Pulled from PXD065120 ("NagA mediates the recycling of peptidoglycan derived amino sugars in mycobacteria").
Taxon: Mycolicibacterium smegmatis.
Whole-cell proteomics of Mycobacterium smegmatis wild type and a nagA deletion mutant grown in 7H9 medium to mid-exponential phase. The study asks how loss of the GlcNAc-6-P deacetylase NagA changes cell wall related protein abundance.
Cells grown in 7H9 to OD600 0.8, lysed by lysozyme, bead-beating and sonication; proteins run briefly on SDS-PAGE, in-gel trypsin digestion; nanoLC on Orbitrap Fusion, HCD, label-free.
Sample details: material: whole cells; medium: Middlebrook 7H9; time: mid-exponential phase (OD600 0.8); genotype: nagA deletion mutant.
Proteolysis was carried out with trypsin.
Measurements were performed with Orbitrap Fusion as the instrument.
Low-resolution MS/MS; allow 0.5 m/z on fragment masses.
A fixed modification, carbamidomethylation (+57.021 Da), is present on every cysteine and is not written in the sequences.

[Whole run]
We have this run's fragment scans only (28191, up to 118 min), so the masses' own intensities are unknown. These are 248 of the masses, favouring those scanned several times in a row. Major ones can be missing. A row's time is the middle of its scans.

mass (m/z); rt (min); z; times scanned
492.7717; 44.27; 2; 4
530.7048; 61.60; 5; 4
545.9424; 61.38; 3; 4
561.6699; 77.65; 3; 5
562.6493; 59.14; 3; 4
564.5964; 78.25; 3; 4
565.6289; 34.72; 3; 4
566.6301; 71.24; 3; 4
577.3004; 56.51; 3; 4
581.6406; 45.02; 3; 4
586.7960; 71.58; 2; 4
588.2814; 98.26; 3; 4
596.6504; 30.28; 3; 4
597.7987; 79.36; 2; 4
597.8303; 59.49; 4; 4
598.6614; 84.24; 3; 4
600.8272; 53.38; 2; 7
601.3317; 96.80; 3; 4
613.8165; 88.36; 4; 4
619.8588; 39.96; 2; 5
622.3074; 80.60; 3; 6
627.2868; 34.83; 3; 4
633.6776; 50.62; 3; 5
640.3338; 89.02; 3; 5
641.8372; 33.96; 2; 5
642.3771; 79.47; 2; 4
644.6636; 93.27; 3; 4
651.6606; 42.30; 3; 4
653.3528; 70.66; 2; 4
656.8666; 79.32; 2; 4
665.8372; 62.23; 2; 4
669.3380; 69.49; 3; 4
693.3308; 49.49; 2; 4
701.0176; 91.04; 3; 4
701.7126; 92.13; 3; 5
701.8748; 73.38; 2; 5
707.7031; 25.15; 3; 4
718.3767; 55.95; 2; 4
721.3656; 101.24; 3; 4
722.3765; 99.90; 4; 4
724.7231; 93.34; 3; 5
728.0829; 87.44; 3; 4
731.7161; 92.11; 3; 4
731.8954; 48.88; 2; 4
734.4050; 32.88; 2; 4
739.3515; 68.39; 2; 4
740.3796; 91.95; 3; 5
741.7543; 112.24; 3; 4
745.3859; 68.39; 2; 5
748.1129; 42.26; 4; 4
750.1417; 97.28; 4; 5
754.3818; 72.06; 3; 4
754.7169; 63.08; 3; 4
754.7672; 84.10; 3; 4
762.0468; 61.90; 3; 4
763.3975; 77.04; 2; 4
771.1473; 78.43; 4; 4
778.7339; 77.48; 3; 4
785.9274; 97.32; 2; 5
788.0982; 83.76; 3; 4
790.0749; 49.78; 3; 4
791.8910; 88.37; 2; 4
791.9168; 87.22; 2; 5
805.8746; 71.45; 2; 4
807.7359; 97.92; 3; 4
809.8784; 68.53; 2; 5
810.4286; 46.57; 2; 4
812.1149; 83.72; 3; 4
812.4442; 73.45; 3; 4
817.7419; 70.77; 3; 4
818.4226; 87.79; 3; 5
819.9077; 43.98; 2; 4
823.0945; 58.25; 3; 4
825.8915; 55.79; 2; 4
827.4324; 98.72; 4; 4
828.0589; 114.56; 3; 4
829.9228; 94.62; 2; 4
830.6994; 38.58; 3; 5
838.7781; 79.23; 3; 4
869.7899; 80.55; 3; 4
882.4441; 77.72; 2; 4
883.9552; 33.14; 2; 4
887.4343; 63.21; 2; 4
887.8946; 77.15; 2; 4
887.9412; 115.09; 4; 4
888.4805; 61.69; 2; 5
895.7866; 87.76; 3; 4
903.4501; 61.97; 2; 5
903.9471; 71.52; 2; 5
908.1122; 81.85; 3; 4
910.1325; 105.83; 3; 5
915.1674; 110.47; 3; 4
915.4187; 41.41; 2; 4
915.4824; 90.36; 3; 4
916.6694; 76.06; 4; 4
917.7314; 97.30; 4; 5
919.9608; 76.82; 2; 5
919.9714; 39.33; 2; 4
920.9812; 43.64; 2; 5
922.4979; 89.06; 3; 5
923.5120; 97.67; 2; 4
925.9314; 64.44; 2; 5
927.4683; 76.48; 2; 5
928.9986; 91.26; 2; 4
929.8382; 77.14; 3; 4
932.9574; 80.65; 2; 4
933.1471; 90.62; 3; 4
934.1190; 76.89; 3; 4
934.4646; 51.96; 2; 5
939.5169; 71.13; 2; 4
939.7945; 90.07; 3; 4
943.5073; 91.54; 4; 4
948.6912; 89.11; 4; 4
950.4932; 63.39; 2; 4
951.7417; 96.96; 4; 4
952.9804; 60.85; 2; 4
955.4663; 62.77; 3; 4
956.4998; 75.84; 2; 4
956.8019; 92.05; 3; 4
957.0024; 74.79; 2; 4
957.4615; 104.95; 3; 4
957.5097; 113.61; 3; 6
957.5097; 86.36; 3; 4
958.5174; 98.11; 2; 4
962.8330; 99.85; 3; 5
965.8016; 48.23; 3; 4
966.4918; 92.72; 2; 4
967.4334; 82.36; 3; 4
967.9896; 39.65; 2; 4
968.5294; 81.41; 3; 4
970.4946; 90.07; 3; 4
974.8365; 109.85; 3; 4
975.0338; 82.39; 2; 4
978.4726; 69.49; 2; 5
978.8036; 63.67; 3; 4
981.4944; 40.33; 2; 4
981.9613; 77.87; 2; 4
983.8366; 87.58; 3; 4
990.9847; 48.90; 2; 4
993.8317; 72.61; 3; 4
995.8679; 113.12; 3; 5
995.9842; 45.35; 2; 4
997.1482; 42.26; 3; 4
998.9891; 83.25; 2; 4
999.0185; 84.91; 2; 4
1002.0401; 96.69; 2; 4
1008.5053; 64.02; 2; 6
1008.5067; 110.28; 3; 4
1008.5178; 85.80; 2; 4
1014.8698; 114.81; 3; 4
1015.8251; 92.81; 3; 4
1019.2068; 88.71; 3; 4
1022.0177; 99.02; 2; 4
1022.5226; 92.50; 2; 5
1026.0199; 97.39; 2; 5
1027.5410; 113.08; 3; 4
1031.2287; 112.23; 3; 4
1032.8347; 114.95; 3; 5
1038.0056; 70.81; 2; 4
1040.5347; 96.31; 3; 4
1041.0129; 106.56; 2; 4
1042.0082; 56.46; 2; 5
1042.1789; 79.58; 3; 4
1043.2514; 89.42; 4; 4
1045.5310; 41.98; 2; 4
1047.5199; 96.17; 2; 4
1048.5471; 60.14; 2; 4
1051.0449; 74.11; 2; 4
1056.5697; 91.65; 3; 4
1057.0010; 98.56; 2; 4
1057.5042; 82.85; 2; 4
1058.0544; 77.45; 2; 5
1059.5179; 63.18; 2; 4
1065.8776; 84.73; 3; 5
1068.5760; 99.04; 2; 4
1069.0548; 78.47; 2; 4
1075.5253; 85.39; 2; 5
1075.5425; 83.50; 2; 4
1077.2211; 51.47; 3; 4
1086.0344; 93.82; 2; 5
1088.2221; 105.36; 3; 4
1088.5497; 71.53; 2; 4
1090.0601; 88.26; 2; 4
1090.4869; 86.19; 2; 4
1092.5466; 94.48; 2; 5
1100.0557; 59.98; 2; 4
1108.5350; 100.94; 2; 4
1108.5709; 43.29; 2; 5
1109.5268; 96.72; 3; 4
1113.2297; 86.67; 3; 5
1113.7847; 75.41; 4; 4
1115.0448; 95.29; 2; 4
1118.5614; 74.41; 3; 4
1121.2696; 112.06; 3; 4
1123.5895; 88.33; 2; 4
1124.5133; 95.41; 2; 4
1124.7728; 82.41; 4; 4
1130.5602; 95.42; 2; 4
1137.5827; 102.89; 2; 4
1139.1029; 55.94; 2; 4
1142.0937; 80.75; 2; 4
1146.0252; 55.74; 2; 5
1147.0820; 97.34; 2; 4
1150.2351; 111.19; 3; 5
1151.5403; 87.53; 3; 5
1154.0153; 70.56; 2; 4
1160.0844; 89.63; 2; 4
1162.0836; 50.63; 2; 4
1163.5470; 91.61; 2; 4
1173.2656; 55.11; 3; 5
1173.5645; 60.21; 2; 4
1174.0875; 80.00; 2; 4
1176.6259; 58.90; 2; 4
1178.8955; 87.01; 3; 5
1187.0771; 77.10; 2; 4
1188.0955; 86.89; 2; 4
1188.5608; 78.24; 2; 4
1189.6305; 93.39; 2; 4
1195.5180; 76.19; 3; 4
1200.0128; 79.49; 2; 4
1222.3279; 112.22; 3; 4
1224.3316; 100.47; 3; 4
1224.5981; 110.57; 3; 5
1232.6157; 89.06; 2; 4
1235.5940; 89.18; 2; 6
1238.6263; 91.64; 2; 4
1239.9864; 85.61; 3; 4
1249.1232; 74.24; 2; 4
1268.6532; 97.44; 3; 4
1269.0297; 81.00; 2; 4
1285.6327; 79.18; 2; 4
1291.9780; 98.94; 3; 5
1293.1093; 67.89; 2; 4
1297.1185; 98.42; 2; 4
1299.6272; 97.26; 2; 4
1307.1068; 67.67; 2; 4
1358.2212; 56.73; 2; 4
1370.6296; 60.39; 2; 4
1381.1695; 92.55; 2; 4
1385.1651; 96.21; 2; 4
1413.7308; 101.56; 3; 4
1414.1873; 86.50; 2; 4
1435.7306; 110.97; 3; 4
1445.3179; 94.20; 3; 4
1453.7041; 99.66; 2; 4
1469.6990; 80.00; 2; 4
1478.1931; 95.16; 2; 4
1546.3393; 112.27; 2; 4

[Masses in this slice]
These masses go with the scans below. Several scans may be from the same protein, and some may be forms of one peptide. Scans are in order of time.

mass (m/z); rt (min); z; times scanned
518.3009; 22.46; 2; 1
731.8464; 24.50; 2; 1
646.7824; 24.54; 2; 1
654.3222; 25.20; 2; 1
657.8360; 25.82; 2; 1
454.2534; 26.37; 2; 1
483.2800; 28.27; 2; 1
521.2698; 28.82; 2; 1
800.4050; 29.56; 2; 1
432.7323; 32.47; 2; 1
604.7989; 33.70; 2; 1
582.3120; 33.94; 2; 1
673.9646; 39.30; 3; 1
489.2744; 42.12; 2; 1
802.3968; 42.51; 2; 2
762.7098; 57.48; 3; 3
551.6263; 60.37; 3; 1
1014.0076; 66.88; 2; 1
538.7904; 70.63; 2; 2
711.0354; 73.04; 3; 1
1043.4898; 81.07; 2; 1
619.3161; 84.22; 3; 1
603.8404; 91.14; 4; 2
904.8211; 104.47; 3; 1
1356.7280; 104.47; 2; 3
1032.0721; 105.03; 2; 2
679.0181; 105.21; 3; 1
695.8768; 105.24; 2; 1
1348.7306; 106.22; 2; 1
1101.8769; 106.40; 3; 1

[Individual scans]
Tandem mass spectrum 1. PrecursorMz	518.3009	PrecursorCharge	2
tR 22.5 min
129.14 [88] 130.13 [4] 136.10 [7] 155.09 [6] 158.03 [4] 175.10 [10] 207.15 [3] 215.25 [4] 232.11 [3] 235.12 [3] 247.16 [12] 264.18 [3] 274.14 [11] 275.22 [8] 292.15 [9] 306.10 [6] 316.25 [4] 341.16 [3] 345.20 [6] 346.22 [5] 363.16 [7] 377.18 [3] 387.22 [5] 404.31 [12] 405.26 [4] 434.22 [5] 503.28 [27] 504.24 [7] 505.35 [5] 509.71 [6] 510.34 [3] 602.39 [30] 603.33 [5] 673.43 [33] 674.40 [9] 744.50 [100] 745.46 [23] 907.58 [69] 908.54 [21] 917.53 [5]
Sequence: KYAAVVATGR
ID confidence: 0.99
Matched peaks:
744.50: y8
907.58: y9
673.43: y7
602.39: y6
503.28: y5
745.46: y8 M+1
908.54: y9 M+1
404.31: y4
274.14: b2-H2O
175.10: y1
292.15: b2
674.40: y7 M+1
504.24: y5 M+1
136.10: Imm-Y
363.16: b3
345.20: b3-H2O
603.33: y6 M+1
434.22: b4
387.22: y4-NH3
316.25: y3-NH3
158.03: y1-NH3
405.26: y4 M+1
264.18: a2
232.11: y2

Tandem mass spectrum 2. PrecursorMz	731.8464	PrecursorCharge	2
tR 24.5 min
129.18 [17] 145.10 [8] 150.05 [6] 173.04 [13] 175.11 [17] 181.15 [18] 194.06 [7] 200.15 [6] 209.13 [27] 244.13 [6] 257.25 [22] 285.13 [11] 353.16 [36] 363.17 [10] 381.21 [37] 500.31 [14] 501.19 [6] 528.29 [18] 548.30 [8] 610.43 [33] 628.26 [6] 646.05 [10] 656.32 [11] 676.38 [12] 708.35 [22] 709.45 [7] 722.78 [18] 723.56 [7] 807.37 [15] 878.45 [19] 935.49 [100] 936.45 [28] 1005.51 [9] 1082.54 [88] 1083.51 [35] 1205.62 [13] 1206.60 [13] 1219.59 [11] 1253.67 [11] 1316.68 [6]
Sequence: TAAHFGAVCANSTR
ID confidence: 0.99
Matched peaks:
935.49: y9
1082.54: y10
381.21: b4
353.16: a4
1083.51: y10 M+1
610.43: y11^2
936.45: y9 M+1
708.35: y6
878.45: y8
528.29: b5
722.78: precursor-H2O^2
175.11: y1
807.37: y7
500.31: a5
173.04: b2
1219.59: y11
656.32: b7
363.17: b4-H2O or y3
646.05: y12^2
548.30: y5
145.10: a2
709.45: y6 M+1
628.26: a7
244.13: b3

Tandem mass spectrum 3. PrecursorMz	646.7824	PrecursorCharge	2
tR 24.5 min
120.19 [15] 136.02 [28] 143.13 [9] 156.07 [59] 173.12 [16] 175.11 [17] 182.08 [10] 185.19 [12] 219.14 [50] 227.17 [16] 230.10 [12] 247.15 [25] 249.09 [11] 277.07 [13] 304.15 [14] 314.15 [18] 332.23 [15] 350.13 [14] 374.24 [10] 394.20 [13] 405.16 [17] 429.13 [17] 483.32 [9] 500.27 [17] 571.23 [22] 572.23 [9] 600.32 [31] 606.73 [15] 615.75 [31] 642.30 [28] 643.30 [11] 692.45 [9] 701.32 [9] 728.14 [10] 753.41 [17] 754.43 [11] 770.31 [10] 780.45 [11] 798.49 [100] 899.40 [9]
Sequence: FVM[Oxidation]EQAAADSAH
ID confidence: 0.99
Matched peaks:
156.07: y1
219.14: a2
642.30: y7
247.15: b2
571.23: y6
314.15: y3
429.13: y4
500.27: y5
227.17: y2
394.20: b3
643.30: y7 M+1
770.31: y8
572.23: y6 M+1
899.40: y9

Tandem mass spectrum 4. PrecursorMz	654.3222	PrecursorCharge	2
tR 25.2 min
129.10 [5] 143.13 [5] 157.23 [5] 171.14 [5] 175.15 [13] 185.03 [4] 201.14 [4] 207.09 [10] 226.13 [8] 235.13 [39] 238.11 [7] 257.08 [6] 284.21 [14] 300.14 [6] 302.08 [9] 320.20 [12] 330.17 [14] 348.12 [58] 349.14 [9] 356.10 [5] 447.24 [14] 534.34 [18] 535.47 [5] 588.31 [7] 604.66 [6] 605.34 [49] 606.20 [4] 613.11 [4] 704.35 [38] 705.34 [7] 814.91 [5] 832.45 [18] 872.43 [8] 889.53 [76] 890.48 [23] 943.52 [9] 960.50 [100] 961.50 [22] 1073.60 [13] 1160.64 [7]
Sequence: M[Oxidation]SIAGQVASGSQR
ID confidence: 0.99
Matched peaks:
960.50: y10
889.53: y9
348.12: b3
605.34: y6
235.13: b2
704.35: y7
890.48: y9 M+1
961.50: y10 M+1
534.34: y5
832.45: y8
447.24: y4
330.17: b3-H2O
175.15: y1
1073.60: y11
320.20: a3
207.09: a2
943.52: y10-NH3
872.43: y9-NH3
588.31: y6-NH3
705.34: y7 M+1
1160.64: y12
157.23: y1-H2O
535.47: y5 M+1
606.20: y6 M+1

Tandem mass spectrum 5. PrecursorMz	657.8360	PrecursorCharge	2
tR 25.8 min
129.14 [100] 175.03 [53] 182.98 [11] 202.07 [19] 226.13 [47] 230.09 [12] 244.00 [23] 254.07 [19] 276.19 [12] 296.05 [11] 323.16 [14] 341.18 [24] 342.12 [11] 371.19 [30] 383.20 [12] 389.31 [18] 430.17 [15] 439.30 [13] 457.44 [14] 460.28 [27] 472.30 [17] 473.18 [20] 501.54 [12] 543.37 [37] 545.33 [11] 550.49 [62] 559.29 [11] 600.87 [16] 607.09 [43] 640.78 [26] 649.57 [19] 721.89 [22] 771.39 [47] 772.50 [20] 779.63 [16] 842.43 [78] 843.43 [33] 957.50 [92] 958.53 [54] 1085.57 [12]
Sequence: NDKDADPVAITR
ID confidence: 0.99
Matched peaks:
957.50: y9
842.43: y8
958.53: y9 M+1
175.03: y1
771.39: y7
543.37: y10^2
843.43: y8 M+1
371.19: y3-H2O
460.28: y4
341.18: b3-NH3
473.18: b4
772.50: y7 M+1
202.07: a2
389.31: y3
600.87: y11^2
230.09: b2
1085.57: y10
276.19: y2
559.29: y5

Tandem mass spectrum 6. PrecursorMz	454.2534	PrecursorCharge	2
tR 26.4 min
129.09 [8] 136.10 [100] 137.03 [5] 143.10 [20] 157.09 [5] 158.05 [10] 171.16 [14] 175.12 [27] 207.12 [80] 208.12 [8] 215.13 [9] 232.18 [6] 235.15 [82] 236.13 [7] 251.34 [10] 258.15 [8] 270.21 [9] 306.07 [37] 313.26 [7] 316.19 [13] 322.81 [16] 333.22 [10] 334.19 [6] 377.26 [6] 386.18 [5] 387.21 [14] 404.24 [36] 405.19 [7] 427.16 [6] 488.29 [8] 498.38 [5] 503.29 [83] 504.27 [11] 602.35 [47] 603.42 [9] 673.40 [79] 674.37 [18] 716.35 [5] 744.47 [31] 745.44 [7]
Relative to scan 1, the neutral mass is about 128.09 Da lighter. Recurring here: scan 1's y1, y2, y4, y5, y6, y7 and y8. Shifted by that mass: scan 1's b3 to 235.15 (b2 here), b4 to 306.07 (b3 here).
Sequence: YAAVVATGR
ID confidence: 0.99
Matched peaks:
503.29: y5
235.15: b2
207.12: a2
673.40: y7
602.35: y6
306.07: b3
404.24: y4
744.47: y8
175.12: y1
674.37: y7 M+1
387.21: b4-H2O or y4-NH3
316.19: y3-NH3
333.22: y3
158.05: y1-NH3
603.42: y6 M+1
215.13: y2-NH3
405.19: b4
745.44: y8 M+1
377.26: a4
232.18: y2
716.35: b8-NH3
157.09: y1-H2O
386.18: y4-H2O

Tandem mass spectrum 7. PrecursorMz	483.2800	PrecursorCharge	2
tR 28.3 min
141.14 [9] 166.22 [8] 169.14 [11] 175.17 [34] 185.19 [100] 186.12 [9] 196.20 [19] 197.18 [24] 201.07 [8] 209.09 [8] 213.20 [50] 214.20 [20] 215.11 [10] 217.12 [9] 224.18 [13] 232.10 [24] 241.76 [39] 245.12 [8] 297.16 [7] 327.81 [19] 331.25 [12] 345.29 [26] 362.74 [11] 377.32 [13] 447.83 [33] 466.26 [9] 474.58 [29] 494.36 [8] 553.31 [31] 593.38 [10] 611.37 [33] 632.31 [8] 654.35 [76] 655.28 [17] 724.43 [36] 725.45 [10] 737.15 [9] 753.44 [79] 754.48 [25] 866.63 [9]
Sequence: QLIEHLGR
ID confidence: 0.99
Matched peaks:
241.76: y4^2
724.43: y6
175.17: y1
611.37: y5
474.58: precursor-H2O^2
345.29: y3
232.10: y2
224.18: b2-H2O
362.74: y6^2
725.45: y6 M+1
593.38: y5-H2O or a5
466.26: b4-H2O
297.16: y5-H2O^2

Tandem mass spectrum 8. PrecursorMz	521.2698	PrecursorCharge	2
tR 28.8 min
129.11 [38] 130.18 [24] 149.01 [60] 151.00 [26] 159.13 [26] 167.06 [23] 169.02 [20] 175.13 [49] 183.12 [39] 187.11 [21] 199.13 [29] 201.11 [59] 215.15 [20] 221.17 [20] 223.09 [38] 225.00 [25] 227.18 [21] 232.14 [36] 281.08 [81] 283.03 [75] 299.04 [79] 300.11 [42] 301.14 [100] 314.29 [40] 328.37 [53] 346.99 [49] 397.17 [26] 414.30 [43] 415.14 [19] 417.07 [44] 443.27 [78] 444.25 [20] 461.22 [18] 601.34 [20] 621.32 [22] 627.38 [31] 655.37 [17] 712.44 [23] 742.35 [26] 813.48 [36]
Sequence: EVADAIPNGR
ID confidence: 0.99
Matched peaks:
443.27: y4
201.11: a2
175.13: y1
314.29: y6^2
813.48: y8
232.14: y2
627.38: y6
742.35: y7
397.17: b4-H2O
444.25: y4 M+1
215.15: y2-NH3

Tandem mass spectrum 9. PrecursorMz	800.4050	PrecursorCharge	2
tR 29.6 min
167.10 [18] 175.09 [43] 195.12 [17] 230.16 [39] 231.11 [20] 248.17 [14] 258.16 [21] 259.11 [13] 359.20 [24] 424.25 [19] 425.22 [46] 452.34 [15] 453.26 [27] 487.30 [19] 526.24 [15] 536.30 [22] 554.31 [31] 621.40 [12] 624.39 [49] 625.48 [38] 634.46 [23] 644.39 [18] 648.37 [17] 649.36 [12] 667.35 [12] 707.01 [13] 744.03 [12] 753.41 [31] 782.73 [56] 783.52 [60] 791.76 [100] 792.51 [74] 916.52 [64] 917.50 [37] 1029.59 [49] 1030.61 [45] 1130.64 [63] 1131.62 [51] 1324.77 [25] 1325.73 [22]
Sequence: QFGHTLYEHQALR
ID confidence: 0.99
Matched peaks:
791.76: precursor-H2O^2
916.52: y7
1130.64: y9
1131.62: y9 M+1
624.39: y5
1029.59: y8
175.09: y1
917.50: y7 M+1
753.41: y6
554.31: b5-NH3
453.26: b4-NH3
1324.77: y11
359.20: y3
634.46: y10^2
1325.73: y11 M+1
258.16: b2-H2O
424.25: b7^2
487.30: y4
452.34: b4-H2O
248.17: a2
667.35: b6-NH3
621.40: b10^2

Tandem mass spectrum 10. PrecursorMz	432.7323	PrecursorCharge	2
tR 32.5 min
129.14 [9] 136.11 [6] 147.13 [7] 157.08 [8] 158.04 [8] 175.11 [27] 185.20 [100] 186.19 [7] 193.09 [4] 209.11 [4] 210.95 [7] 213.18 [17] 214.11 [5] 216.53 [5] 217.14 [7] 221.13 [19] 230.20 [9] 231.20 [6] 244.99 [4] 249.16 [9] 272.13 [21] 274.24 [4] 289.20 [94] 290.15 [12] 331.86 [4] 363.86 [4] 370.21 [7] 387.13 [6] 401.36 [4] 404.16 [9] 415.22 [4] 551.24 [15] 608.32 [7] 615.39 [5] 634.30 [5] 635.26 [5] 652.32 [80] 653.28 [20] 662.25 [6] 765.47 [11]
Sequence: VITFDNR
ID confidence: 0.99
Matched peaks:
185.20: a2
289.20: y2
652.32: y5
175.11: y1
272.13: y2-NH3
653.28: y5 M+1
213.18: b2
551.24: y4
765.47: y6
404.16: y3
158.04: y1-NH3
157.08: y1-H2O
387.13: y3-NH3
635.26: y5-NH3
634.30: y5-H2O

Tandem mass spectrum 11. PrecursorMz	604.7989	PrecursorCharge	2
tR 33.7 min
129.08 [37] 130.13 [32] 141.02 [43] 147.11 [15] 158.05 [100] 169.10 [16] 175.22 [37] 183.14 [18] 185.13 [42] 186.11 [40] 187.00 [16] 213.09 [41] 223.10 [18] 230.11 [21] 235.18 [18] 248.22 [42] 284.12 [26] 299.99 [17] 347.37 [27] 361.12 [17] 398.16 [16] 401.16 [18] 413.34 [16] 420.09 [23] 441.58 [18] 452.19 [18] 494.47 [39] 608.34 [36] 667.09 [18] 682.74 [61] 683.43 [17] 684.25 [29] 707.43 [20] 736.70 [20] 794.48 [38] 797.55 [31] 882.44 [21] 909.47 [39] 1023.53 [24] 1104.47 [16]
Sequence: NANDSVNFVTK
ID confidence: 0.99
Matched peaks:
158.05: a2
248.22: y2
494.47: y4
909.47: y8
794.48: y7
129.08: y1-H2O
608.34: y5
347.37: y3
1023.53: y9
230.11: y2-H2O
707.43: y6
398.16: b4-NH3
169.10: b2-NH3
147.11: y1

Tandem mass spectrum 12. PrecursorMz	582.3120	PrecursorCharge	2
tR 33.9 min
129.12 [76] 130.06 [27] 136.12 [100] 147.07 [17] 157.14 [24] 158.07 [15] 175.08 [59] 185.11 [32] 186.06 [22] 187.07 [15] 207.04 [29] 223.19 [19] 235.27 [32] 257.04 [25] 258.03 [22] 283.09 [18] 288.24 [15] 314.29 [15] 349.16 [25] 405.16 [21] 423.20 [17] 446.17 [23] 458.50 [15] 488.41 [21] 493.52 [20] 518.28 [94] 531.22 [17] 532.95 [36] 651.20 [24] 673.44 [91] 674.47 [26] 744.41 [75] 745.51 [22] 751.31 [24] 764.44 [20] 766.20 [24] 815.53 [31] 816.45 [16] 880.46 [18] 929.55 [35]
Sequence: YANAAGAIVASR
ID confidence: 0.90
Matched peaks:
673.44: y7
744.41: y8
175.08: y1
929.55: y10
235.27: b2
815.53: y9
207.04: a2
674.47: y7 M+1
349.16: b3
157.14: y1-H2O
745.51: y8 M+1
531.22: b6-NH3
816.45: y9 M+1

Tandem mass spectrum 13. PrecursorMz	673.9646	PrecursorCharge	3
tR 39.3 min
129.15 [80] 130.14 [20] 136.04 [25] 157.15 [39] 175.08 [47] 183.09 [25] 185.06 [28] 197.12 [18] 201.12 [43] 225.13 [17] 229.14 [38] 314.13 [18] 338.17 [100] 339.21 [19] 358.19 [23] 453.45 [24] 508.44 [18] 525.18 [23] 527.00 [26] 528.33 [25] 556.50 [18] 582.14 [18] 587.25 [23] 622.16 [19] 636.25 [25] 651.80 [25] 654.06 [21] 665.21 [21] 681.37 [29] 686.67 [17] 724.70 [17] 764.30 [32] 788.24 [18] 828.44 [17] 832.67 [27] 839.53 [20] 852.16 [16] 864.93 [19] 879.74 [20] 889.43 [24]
Sequence: KGCDHGQCGSCTVLLDGR
ID confidence: 0.30
Matched peaks:
175.08: y1
157.15: y1-H2O
724.70: b13^2
828.44: b15-H2O^2

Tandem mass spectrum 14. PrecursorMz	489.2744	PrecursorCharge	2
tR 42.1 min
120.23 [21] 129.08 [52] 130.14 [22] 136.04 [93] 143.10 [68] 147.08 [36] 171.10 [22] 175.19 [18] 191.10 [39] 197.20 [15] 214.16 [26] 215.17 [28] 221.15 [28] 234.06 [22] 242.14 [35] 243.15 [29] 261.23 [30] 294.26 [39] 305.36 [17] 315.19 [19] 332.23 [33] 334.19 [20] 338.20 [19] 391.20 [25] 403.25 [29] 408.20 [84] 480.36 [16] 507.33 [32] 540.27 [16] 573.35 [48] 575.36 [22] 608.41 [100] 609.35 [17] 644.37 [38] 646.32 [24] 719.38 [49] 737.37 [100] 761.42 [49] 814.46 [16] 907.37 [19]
Sequence: YGLAGIAAGGK
ID confidence: 0.99
Matched peaks:
129.08: y1-H2O
573.35: y7
644.37: y8
147.08: y1
332.23: y4
261.23: y3
403.25: y5
221.15: b2
646.32: b7
575.36: b6
334.19: b3
315.19: y4-NH3
480.36: precursor-H2O^2
814.46: y10

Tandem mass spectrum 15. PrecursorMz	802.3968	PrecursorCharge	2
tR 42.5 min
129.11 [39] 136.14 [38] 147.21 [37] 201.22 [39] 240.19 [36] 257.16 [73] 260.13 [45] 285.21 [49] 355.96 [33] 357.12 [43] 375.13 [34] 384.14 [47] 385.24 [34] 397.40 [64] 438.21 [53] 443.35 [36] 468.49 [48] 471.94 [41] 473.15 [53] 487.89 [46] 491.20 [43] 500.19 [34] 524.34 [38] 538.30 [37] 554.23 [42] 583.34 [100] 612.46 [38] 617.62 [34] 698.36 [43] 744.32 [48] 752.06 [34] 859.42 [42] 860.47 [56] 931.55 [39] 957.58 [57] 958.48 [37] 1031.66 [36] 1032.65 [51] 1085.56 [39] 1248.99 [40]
Sequence: VGQAYQSATDWHLK
ID confidence: 0.99
Matched peaks:
583.34: y4
257.16: a3
397.40: y3
957.58: y8
285.21: b3
260.13: y2
698.36: y5
129.11: a2 or y1-H2O
1085.56: y9
136.14: Imm-Y
958.48: y8 M+1
147.21: y1

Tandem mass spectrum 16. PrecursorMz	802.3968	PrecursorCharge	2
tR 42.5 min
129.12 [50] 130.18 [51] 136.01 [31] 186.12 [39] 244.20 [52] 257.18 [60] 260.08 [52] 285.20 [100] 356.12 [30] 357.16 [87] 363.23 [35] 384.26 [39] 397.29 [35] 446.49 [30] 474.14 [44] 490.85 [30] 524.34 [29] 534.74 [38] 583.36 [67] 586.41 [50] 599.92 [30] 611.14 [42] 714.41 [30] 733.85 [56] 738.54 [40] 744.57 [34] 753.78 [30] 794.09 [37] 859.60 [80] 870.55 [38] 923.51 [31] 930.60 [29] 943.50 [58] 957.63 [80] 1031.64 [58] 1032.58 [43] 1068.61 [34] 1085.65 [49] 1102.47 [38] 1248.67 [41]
Same precursor as scan 15 and at about the same time. The peaks in common include that scan's b3, y2, y3, y4, y8 and y9.
Sequence: VGQAYQSATDWHLK
ID confidence: 0.99
Matched peaks:
285.20: b3
957.63: y8
583.36: y4
257.18: a3
260.08: y2
129.12: a2 or y1-H2O
1085.65: y9
1248.67: y10
870.55: y7
397.29: y3
136.01: Imm-Y
356.12: b4

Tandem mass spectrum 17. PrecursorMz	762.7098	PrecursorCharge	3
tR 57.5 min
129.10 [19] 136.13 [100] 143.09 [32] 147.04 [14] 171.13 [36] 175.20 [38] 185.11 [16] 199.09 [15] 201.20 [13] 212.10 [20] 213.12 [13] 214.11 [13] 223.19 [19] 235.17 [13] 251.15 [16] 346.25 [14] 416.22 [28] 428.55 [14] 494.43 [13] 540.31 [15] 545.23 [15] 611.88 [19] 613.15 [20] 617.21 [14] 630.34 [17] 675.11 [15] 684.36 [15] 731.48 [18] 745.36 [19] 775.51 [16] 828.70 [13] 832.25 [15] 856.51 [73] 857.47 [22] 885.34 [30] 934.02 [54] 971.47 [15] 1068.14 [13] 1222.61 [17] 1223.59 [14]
Sequence: VAYSPNLGYVHNDPEVDAAVR
ID confidence: 0.90
Matched peaks:
136.13: Imm-Y
856.51: y8
175.20: y1
171.13: b2
143.09: a2
885.34: y16^2
416.22: y4
857.47: y8 M+1
611.88: y11^2
745.36: b7
630.34: y6
1222.61: y11
971.47: y9
1223.59: y11 M+1

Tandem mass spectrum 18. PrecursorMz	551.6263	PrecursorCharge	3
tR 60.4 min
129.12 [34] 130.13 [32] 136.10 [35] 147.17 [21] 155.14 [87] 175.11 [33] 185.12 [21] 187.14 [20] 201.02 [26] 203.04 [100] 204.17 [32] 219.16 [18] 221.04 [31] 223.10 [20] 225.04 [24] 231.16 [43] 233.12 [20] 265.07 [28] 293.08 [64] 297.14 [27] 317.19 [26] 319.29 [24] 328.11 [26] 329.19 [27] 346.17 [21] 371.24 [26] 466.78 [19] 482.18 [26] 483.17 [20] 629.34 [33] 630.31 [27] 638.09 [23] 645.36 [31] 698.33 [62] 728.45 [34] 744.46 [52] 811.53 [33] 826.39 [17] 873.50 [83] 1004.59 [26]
Sequence: AVKPDDSLVVFYGSR
ID confidence: 0.90
Matched peaks:
136.10: Imm-Y
728.45: y6
175.11: y1
629.34: y5
482.18: y4
319.29: y3
826.39: b8

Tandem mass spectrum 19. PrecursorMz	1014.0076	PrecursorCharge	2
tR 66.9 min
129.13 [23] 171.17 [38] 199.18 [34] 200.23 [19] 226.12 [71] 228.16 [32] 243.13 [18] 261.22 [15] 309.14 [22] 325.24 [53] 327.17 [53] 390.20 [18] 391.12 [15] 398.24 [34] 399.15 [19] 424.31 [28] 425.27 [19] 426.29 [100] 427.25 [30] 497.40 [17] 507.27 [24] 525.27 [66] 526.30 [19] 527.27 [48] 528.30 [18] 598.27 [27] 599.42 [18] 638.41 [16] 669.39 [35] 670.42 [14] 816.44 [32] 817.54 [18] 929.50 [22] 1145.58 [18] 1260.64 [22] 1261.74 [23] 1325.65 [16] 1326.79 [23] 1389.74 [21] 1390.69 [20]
Sequence: TPQVVIEDSEIFAAHEGGK
ID confidence: 0.99
Matched peaks:
426.29: b4
525.27: b5
327.17: b3
527.27: y5
171.17: a2
669.39: y7
398.24: a4
199.18: b2
816.44: y8
427.25: b4 M+1
598.27: y6
507.27: b5-H2O
129.13: y1-H2O
309.14: b3-H2O
929.50: y9
1260.64: y12
1389.74: y13
1390.69: y13 M+1
526.30: b5 M+1
817.54: y8 M+1
243.13: y3-H2O
390.20: y4
1145.58: y11
528.30: y5 M+1
497.40: a5
638.41: b6
261.22: y3
670.42: y7 M+1

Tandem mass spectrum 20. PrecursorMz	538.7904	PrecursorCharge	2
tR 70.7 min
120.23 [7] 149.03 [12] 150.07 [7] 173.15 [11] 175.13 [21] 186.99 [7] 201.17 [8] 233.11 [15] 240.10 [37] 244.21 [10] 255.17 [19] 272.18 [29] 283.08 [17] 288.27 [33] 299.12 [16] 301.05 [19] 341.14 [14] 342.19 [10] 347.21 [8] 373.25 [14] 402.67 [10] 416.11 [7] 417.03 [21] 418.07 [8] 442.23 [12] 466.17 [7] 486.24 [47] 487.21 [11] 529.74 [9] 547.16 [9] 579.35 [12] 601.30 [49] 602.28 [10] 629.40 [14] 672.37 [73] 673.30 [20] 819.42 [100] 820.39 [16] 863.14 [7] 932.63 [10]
Sequence: GSIFADLTPR
ID confidence: 0.99
Matched peaks:
819.42: y7
672.37: y6
601.30: y5
486.24: y4
240.10: b3-H2O
272.18: y2
175.13: y1
673.30: y6 M+1
255.17: y2-NH3
820.39: y7 M+1
373.25: y3
487.21: y4 M+1
602.28: y5 M+1
932.63: y8
529.74: precursor-H2O^2
120.23: Imm-F

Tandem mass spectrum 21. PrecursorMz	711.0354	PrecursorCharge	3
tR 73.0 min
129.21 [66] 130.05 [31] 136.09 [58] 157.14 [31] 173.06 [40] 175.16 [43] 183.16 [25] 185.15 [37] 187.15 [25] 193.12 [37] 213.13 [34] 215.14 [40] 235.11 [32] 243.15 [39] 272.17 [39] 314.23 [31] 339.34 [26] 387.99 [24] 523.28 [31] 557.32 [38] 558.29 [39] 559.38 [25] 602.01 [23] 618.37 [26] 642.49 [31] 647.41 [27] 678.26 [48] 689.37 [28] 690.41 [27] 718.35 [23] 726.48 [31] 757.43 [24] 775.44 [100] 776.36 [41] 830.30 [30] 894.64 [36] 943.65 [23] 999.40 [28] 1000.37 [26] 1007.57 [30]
Sequence: KAELDLSQSGVDLPPTFDAK
ID confidence: 0.90
Matched peaks:
775.44: y7
129.21: y1-H2O
678.26: y6
776.36: y7 M+1
557.32: b5
183.16: b2-NH3
757.43: b7
718.35: b14-H2O^2

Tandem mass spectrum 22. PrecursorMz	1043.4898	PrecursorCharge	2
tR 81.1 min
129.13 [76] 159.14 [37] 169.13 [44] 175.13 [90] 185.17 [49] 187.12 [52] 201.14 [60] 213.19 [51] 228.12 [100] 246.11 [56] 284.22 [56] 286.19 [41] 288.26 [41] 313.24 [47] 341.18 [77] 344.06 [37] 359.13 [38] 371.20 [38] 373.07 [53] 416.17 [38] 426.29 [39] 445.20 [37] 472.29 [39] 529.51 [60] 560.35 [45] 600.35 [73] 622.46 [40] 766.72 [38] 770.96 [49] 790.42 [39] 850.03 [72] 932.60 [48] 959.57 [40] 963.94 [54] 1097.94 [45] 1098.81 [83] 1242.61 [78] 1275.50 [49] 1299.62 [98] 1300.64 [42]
Sequence: GSTLIDEAGPWDEDAPSVAR
ID confidence: 0.90
Matched peaks:
228.12: b3-H2O or y2-H2O
1299.62: y12
175.13: y1
1242.61: y11
341.18: b4-H2O
600.35: y6
246.11: b3 or y2
1300.64: y12 M+1
959.57: y9
472.29: b5
359.13: b4
159.14: Imm-W

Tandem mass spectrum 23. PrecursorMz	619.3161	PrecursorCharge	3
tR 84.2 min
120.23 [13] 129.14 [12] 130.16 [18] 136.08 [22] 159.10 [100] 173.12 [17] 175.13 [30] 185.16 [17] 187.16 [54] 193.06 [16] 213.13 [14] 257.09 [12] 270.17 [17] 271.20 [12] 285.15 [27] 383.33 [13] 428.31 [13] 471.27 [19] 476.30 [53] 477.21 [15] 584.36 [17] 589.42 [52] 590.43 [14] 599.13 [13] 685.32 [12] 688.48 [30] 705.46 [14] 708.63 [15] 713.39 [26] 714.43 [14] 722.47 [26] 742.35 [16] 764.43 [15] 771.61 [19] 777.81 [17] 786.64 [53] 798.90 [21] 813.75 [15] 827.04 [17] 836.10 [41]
Sequence: HFWLEGPDGEVISTLR
ID confidence: 0.99
Matched peaks:
159.10: Imm-W
786.64: y14^2
476.30: y4
589.42: y5
688.48: y6
175.13: y1
285.15: b2
713.39: b5
471.27: b3
584.36: b4
477.21: y4 M+1
714.43: b5 M+1
590.43: y5 M+1
120.23: Imm-F
257.09: a2

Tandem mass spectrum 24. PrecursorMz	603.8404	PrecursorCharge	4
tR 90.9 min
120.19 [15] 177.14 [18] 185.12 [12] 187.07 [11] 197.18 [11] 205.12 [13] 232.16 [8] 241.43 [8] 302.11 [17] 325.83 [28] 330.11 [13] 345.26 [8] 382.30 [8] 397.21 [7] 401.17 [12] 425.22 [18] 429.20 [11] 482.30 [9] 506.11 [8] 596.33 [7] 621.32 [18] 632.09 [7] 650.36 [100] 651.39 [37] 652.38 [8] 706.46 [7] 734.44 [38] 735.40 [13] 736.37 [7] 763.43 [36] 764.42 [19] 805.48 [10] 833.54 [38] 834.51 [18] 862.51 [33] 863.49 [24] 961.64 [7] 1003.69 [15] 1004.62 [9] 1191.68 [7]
Sequence: SISHPVLVIGFADDVVLPAHLGR
ID confidence: 0.99
Matched peaks:
650.36: y6
833.54: b8
734.44: b7
651.39: y6 M+1
763.43: y7
862.51: y8
325.83: y6^2
764.42: y7 M+1
425.22: b4
834.51: b8 M+1
621.32: b6
120.19: Imm-F
1003.69: b10
735.40: b7 M+1
805.48: a8
482.30: y4
1004.62: b10 M+1
232.16: y2
345.26: y3
382.30: y7^2
1191.68: y11
706.46: a7
961.64: y9
596.33: y11^2
632.09: y12^2
397.21: a4

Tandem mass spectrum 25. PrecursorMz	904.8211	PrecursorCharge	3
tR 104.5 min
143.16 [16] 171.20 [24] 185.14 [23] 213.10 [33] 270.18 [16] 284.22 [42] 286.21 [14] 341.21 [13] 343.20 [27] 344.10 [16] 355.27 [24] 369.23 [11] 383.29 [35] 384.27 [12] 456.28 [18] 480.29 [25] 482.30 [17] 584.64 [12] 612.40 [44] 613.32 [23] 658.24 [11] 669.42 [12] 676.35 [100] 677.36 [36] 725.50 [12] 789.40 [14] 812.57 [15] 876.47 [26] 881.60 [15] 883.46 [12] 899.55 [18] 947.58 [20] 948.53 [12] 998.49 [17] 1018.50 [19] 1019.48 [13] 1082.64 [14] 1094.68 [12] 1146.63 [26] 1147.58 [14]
Sequence: LVAVVSDGSAVLGLGDIGAAASLPVM[Oxidation]EGK
ID confidence: 0.90
Matched peaks:
676.35: y6
284.22: b3
677.36: y6 M+1
383.29: b4
213.10: b2
1146.63: y12
876.47: y8
480.29: y4
355.27: a4
185.14: a2
947.58: y9
1018.50: y10
899.55: b10
998.49: b11
482.30: b5
812.57: b18^2
789.40: y7
1147.58: y12 M+1
1019.48: y10 M+1
948.53: y9 M+1
883.46: b20^2
384.27: b4 M+1

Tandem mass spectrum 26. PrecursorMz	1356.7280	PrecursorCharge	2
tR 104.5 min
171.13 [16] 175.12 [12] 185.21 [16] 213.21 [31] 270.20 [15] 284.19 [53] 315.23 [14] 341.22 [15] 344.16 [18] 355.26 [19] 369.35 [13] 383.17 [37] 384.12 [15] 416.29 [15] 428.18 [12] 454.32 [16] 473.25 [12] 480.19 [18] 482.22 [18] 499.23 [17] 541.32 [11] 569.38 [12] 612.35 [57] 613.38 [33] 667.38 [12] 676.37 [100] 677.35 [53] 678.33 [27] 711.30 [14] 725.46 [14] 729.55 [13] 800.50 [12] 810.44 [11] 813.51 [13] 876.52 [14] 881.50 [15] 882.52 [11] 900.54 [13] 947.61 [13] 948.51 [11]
Same neutral mass as scan 25, in a different charge state and at about the same time. The peaks in common include scan 25's b2, b3, b4, b5, y4, y6, y8 and y9.
Sequence: LVAVVSDGSAVLGLGDIGAAASLPVM[Oxidation]EGK
ID confidence: 0.90
Matched peaks:
676.37: y6
284.19: b3
677.35: y6 M+1
383.17: b4
213.21: b2
355.26: a4
480.19: y4
482.22: b5
454.32: a5
185.21: a2
881.50: b10-H2O
876.52: y8
315.23: y3-H2O
947.61: y9
569.38: b6
800.50: a9
541.32: a6
810.44: b9-H2O

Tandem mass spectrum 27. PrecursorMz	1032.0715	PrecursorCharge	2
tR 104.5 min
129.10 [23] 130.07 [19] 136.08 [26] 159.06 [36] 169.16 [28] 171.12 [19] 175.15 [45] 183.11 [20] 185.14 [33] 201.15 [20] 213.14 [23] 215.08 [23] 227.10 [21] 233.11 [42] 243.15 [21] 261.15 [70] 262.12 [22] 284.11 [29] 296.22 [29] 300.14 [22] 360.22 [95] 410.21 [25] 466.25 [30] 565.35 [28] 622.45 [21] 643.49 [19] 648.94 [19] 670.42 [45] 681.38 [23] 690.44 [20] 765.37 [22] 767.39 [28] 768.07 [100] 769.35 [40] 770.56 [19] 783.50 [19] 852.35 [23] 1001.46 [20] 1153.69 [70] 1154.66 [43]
Sequence: M[Oxidation]LVIGPPWPTADVPVSVLR
ID confidence: 0.90
Matched peaks:
360.22: b3
1153.69: y11
261.15: b2
175.15: y1
670.42: y6
1154.66: y11 M+1
233.11: a2
769.35: y7
159.06: Imm-W
767.39: y14^2
243.15: b2-H2O

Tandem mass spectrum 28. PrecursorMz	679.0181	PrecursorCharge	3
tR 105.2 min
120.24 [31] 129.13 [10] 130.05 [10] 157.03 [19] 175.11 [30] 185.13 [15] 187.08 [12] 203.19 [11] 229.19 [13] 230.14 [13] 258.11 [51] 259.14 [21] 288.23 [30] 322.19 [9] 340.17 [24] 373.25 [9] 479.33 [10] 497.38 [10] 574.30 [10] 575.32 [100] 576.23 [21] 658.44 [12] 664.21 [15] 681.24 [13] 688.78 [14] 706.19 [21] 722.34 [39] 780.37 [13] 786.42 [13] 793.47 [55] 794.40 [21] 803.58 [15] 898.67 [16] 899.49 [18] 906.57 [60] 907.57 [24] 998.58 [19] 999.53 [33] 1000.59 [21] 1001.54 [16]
Sequence: SDFPNQINNVLAFPGVFR
ID confidence: 0.90
Matched peaks:
575.32: y5
906.57: y8
793.47: y7
722.34: y6
120.24: Imm-F
175.11: y1
288.23: y5^2
907.57: y8 M+1
576.23: y5 M+1
794.40: y7 M+1
157.03: y1-H2O
185.13: b2-H2O
203.19: b2
322.19: y2

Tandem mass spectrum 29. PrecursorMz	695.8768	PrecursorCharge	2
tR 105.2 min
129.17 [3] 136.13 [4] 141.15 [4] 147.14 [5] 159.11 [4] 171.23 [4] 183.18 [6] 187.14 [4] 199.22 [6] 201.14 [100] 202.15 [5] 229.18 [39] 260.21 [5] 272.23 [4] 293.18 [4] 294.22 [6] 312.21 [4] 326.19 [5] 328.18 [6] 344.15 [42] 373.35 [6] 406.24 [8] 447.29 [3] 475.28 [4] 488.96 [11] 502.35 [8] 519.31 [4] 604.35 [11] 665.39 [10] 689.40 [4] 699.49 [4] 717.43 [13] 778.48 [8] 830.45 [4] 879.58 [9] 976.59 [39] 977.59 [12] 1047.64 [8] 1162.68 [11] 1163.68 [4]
Sequence: DLDAPTLYELLK
ID confidence: 0.99
Matched peaks:
201.14: a2
344.15: b3
229.18: b2
976.59: y8
977.59: y8 M+1
488.96: y8^2
1162.68: y10
665.39: y5
879.58: y7
778.48: y6
502.35: y4
1047.64: y9
373.35: y3
260.21: y2
147.14: y1
326.19: b3-H2O
136.13: Imm-Y
1163.68: y10 M+1
129.17: y1-H2O

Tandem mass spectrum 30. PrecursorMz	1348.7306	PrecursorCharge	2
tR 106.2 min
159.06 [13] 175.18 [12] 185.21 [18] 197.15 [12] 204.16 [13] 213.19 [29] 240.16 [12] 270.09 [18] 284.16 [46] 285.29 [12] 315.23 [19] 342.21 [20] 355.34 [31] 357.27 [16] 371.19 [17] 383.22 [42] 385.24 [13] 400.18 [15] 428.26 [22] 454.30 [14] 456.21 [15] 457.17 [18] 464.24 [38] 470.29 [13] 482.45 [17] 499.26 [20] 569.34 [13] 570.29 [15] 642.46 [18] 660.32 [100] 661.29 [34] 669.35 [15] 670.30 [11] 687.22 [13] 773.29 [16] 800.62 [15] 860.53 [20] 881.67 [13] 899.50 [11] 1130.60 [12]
Compared with scan 26, the neutral mass is about 15.99 Da lighter. The peaks in common include scan 26's b2, b3, b4, b5 and b6. Moved by the same mass: that scan's y4 to 464.24, y6 to 660.32, y8 to 860.53.
Sequence: LVAVVSDGSAVLGLGDIGAAASLPVMEGK
ID confidence: 0.90
Matched peaks:
660.32: y6
284.16: b3
383.22: b4
464.24: y4
661.29: y6 M+1
355.34: a4
213.19: b2
860.53: y8
315.23: y3-H2O
185.21: a2
482.45: b5
773.29: y7
454.30: a5
569.34: b6
204.16: y2
1130.60: y12
899.50: b10

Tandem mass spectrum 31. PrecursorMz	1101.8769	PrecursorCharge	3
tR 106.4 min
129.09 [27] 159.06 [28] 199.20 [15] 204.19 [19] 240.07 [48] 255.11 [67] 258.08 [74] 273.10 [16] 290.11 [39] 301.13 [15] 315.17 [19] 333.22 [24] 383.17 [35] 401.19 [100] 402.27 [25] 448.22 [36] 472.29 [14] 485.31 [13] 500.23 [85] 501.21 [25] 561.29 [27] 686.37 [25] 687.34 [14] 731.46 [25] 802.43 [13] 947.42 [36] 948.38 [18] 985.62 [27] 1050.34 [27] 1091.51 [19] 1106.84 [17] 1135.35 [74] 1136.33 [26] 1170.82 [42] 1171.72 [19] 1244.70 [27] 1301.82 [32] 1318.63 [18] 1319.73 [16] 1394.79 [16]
Sequence: GVGATENAEGFGTEQMVADTAALIEKLDAAPAR
ID confidence: 0.60
Matched peaks:
258.08: b6^2
129.09: a2
315.17: b7^2
301.13: y6^2
485.31: y5

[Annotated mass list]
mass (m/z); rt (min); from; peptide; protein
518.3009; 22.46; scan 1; KYAAVVATGR; Malate dehydrogenase (Oxaloacetate decarboxylating) (I7G6R7)
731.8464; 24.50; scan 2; TAAHFGAVCANSTR; Glycerol-3-phosphate dehydrogenase (A0R730)
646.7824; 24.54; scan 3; FVM[Oxidation]EQAAADSAH; Secreted protein (A0QY09)
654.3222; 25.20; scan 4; M[Oxidation]SIAGQVASGSQR; mbtN
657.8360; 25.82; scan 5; NDKDADPVAITR; SGNH hydrolase-type esterase domain-containing protein (A0QY05)
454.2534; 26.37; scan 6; YAAVVATGR; Malate dehydrogenase (Oxaloacetate decarboxylating) (I7G6R7)
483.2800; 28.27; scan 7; QLIEHLGR; mbtN
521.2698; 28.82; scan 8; EVADAIPNGR; Hydrolase, alpha/beta fold family protein (A0QRG4)
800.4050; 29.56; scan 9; QFGHTLYEHQALR; mbtN
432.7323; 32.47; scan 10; VITFDNR; Hydrolase, alpha/beta fold family protein (A0QRG4)
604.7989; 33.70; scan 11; NANDSVNFVTK; Secreted protein (A0QY09)
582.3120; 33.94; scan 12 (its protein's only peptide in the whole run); YANAAGAIVASR; PfkB domain protein (I7GCN0) (rests on one peptide)
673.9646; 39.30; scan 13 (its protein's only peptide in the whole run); KGCDHGQCGSCTVLLDGR (only a guess); (2Fe-2S)-binding protein (I7G3S0), if the peptide is right (rests on one peptide)
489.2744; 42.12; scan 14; YGLAGIAAGGK; mbtN
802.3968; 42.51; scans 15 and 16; VGQAYQSATDWHLK; amidase (I7FBM2)
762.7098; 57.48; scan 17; VAYSPNLGYVHNDPEVDAAVR; amidase (I7FBM2)
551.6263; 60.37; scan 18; AVKPDDSLVVFYGSR; SGNH hydrolase-type esterase domain-containing protein (A0QY05)
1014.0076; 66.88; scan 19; TPQVVIEDSEIFAAHEGGK; Malate dehydrogenase (Oxaloacetate decarboxylating) (I7G6R7)
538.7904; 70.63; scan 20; GSIFADLTPR; SGNH hydrolase-type esterase domain-containing protein (A0QY05)
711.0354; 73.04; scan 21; KAELDLSQSGVDLPPTFDAK; Hydrolase, alpha/beta fold family protein (A0QRG4)
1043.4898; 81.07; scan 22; GSTLIDEAGPWDEDAPSVAR; amidase (I7FBM2)
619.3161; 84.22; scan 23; HFWLEGPDGEVISTLR; ElaA protein (A0QVL3)
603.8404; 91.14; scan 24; SISHPVLVIGFADDVVLPAHLGR; Hydrolase, alpha/beta fold family protein (A0QRG4)
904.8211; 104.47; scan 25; LVAVVSDGSAVLGLGDIGAAASLPVM[Oxidation]EGK; Malate dehydrogenase (Oxaloacetate decarboxylating) (I7G6R7)
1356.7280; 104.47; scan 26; LVAVVSDGSAVLGLGDIGAAASLPVM[Oxidation]EGK; Malate dehydrogenase (Oxaloacetate decarboxylating) (I7G6R7)
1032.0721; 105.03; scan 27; M[Oxidation]LVIGPPWPTADVPVSVLR; SGNH hydrolase-type esterase domain-containing protein (A0QY05)
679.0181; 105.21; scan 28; SDFPNQINNVLAFPGVFR; Malate dehydrogenase (Oxaloacetate decarboxylating) (I7G6R7)
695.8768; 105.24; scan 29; DLDAPTLYELLK; ElaA protein (A0QVL3)
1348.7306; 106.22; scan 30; LVAVVSDGSAVLGLGDIGAAASLPVMEGK; Malate dehydrogenase (Oxaloacetate decarboxylating) (I7G6R7)
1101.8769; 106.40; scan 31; GVGATENAEGFGTEQMVADTAALIEKLDAAPAR (uncertain); Hydrolase, alpha/beta fold family protein (A0QRG4), if the peptide is right

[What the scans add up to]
- Scans 1, 6, 19, 25, 26, 28 and 30: 5 peptides of Malate dehydrogenase (Oxaloacetate decarboxylating) (MSMEI_4928, I7G6R7). These scans cover residues 7-25, 71-99 and 304-331 of its 389 residues.
- Scans 3 and 11: 2 peptides of Secreted protein (MSMEG_3493, A0QY09). These scans cover residues 64-74 and 102-113 of its 113 residues.
- Scans 4, 7, 9 and 14: 4 peptides of Acyl-[acyl-carrier-protein] dehydrogenase MbtN (mbtN, I7FZF6). These scans cover residues 46-53, 247-259, 273-285 and 300-310 of its 394 residues.
- Scans 5, 18, 20 and 27: 4 peptides of SGNH hydrolase-type esterase domain-containing protein (MSMEG_3489, A0QY05). These scans cover residues 93-129 and 147-165 of its 228 residues.
- Scans 8, 10, 21 and 24: 4 peptides of Hydrolase, alpha/beta fold family protein (MSMEG_1108, A0QRG4). These scans cover residues 62-68, 144-163 and 217-249 of its 292 residues. Scan 31 may belong here too.
- Scans 15, 16, 17 and 22: 3 peptides of amidase (MSMEI_2437, I7FBM2). These scans cover residues 89-108, 258-278 and 444-457 of its 467 residues.
- Scans 23 and 29: 2 peptides of ElaA protein (MSMEG_2614, A0QVL3). These scans cover residues 12-23 and 51-66 of its 157 residues.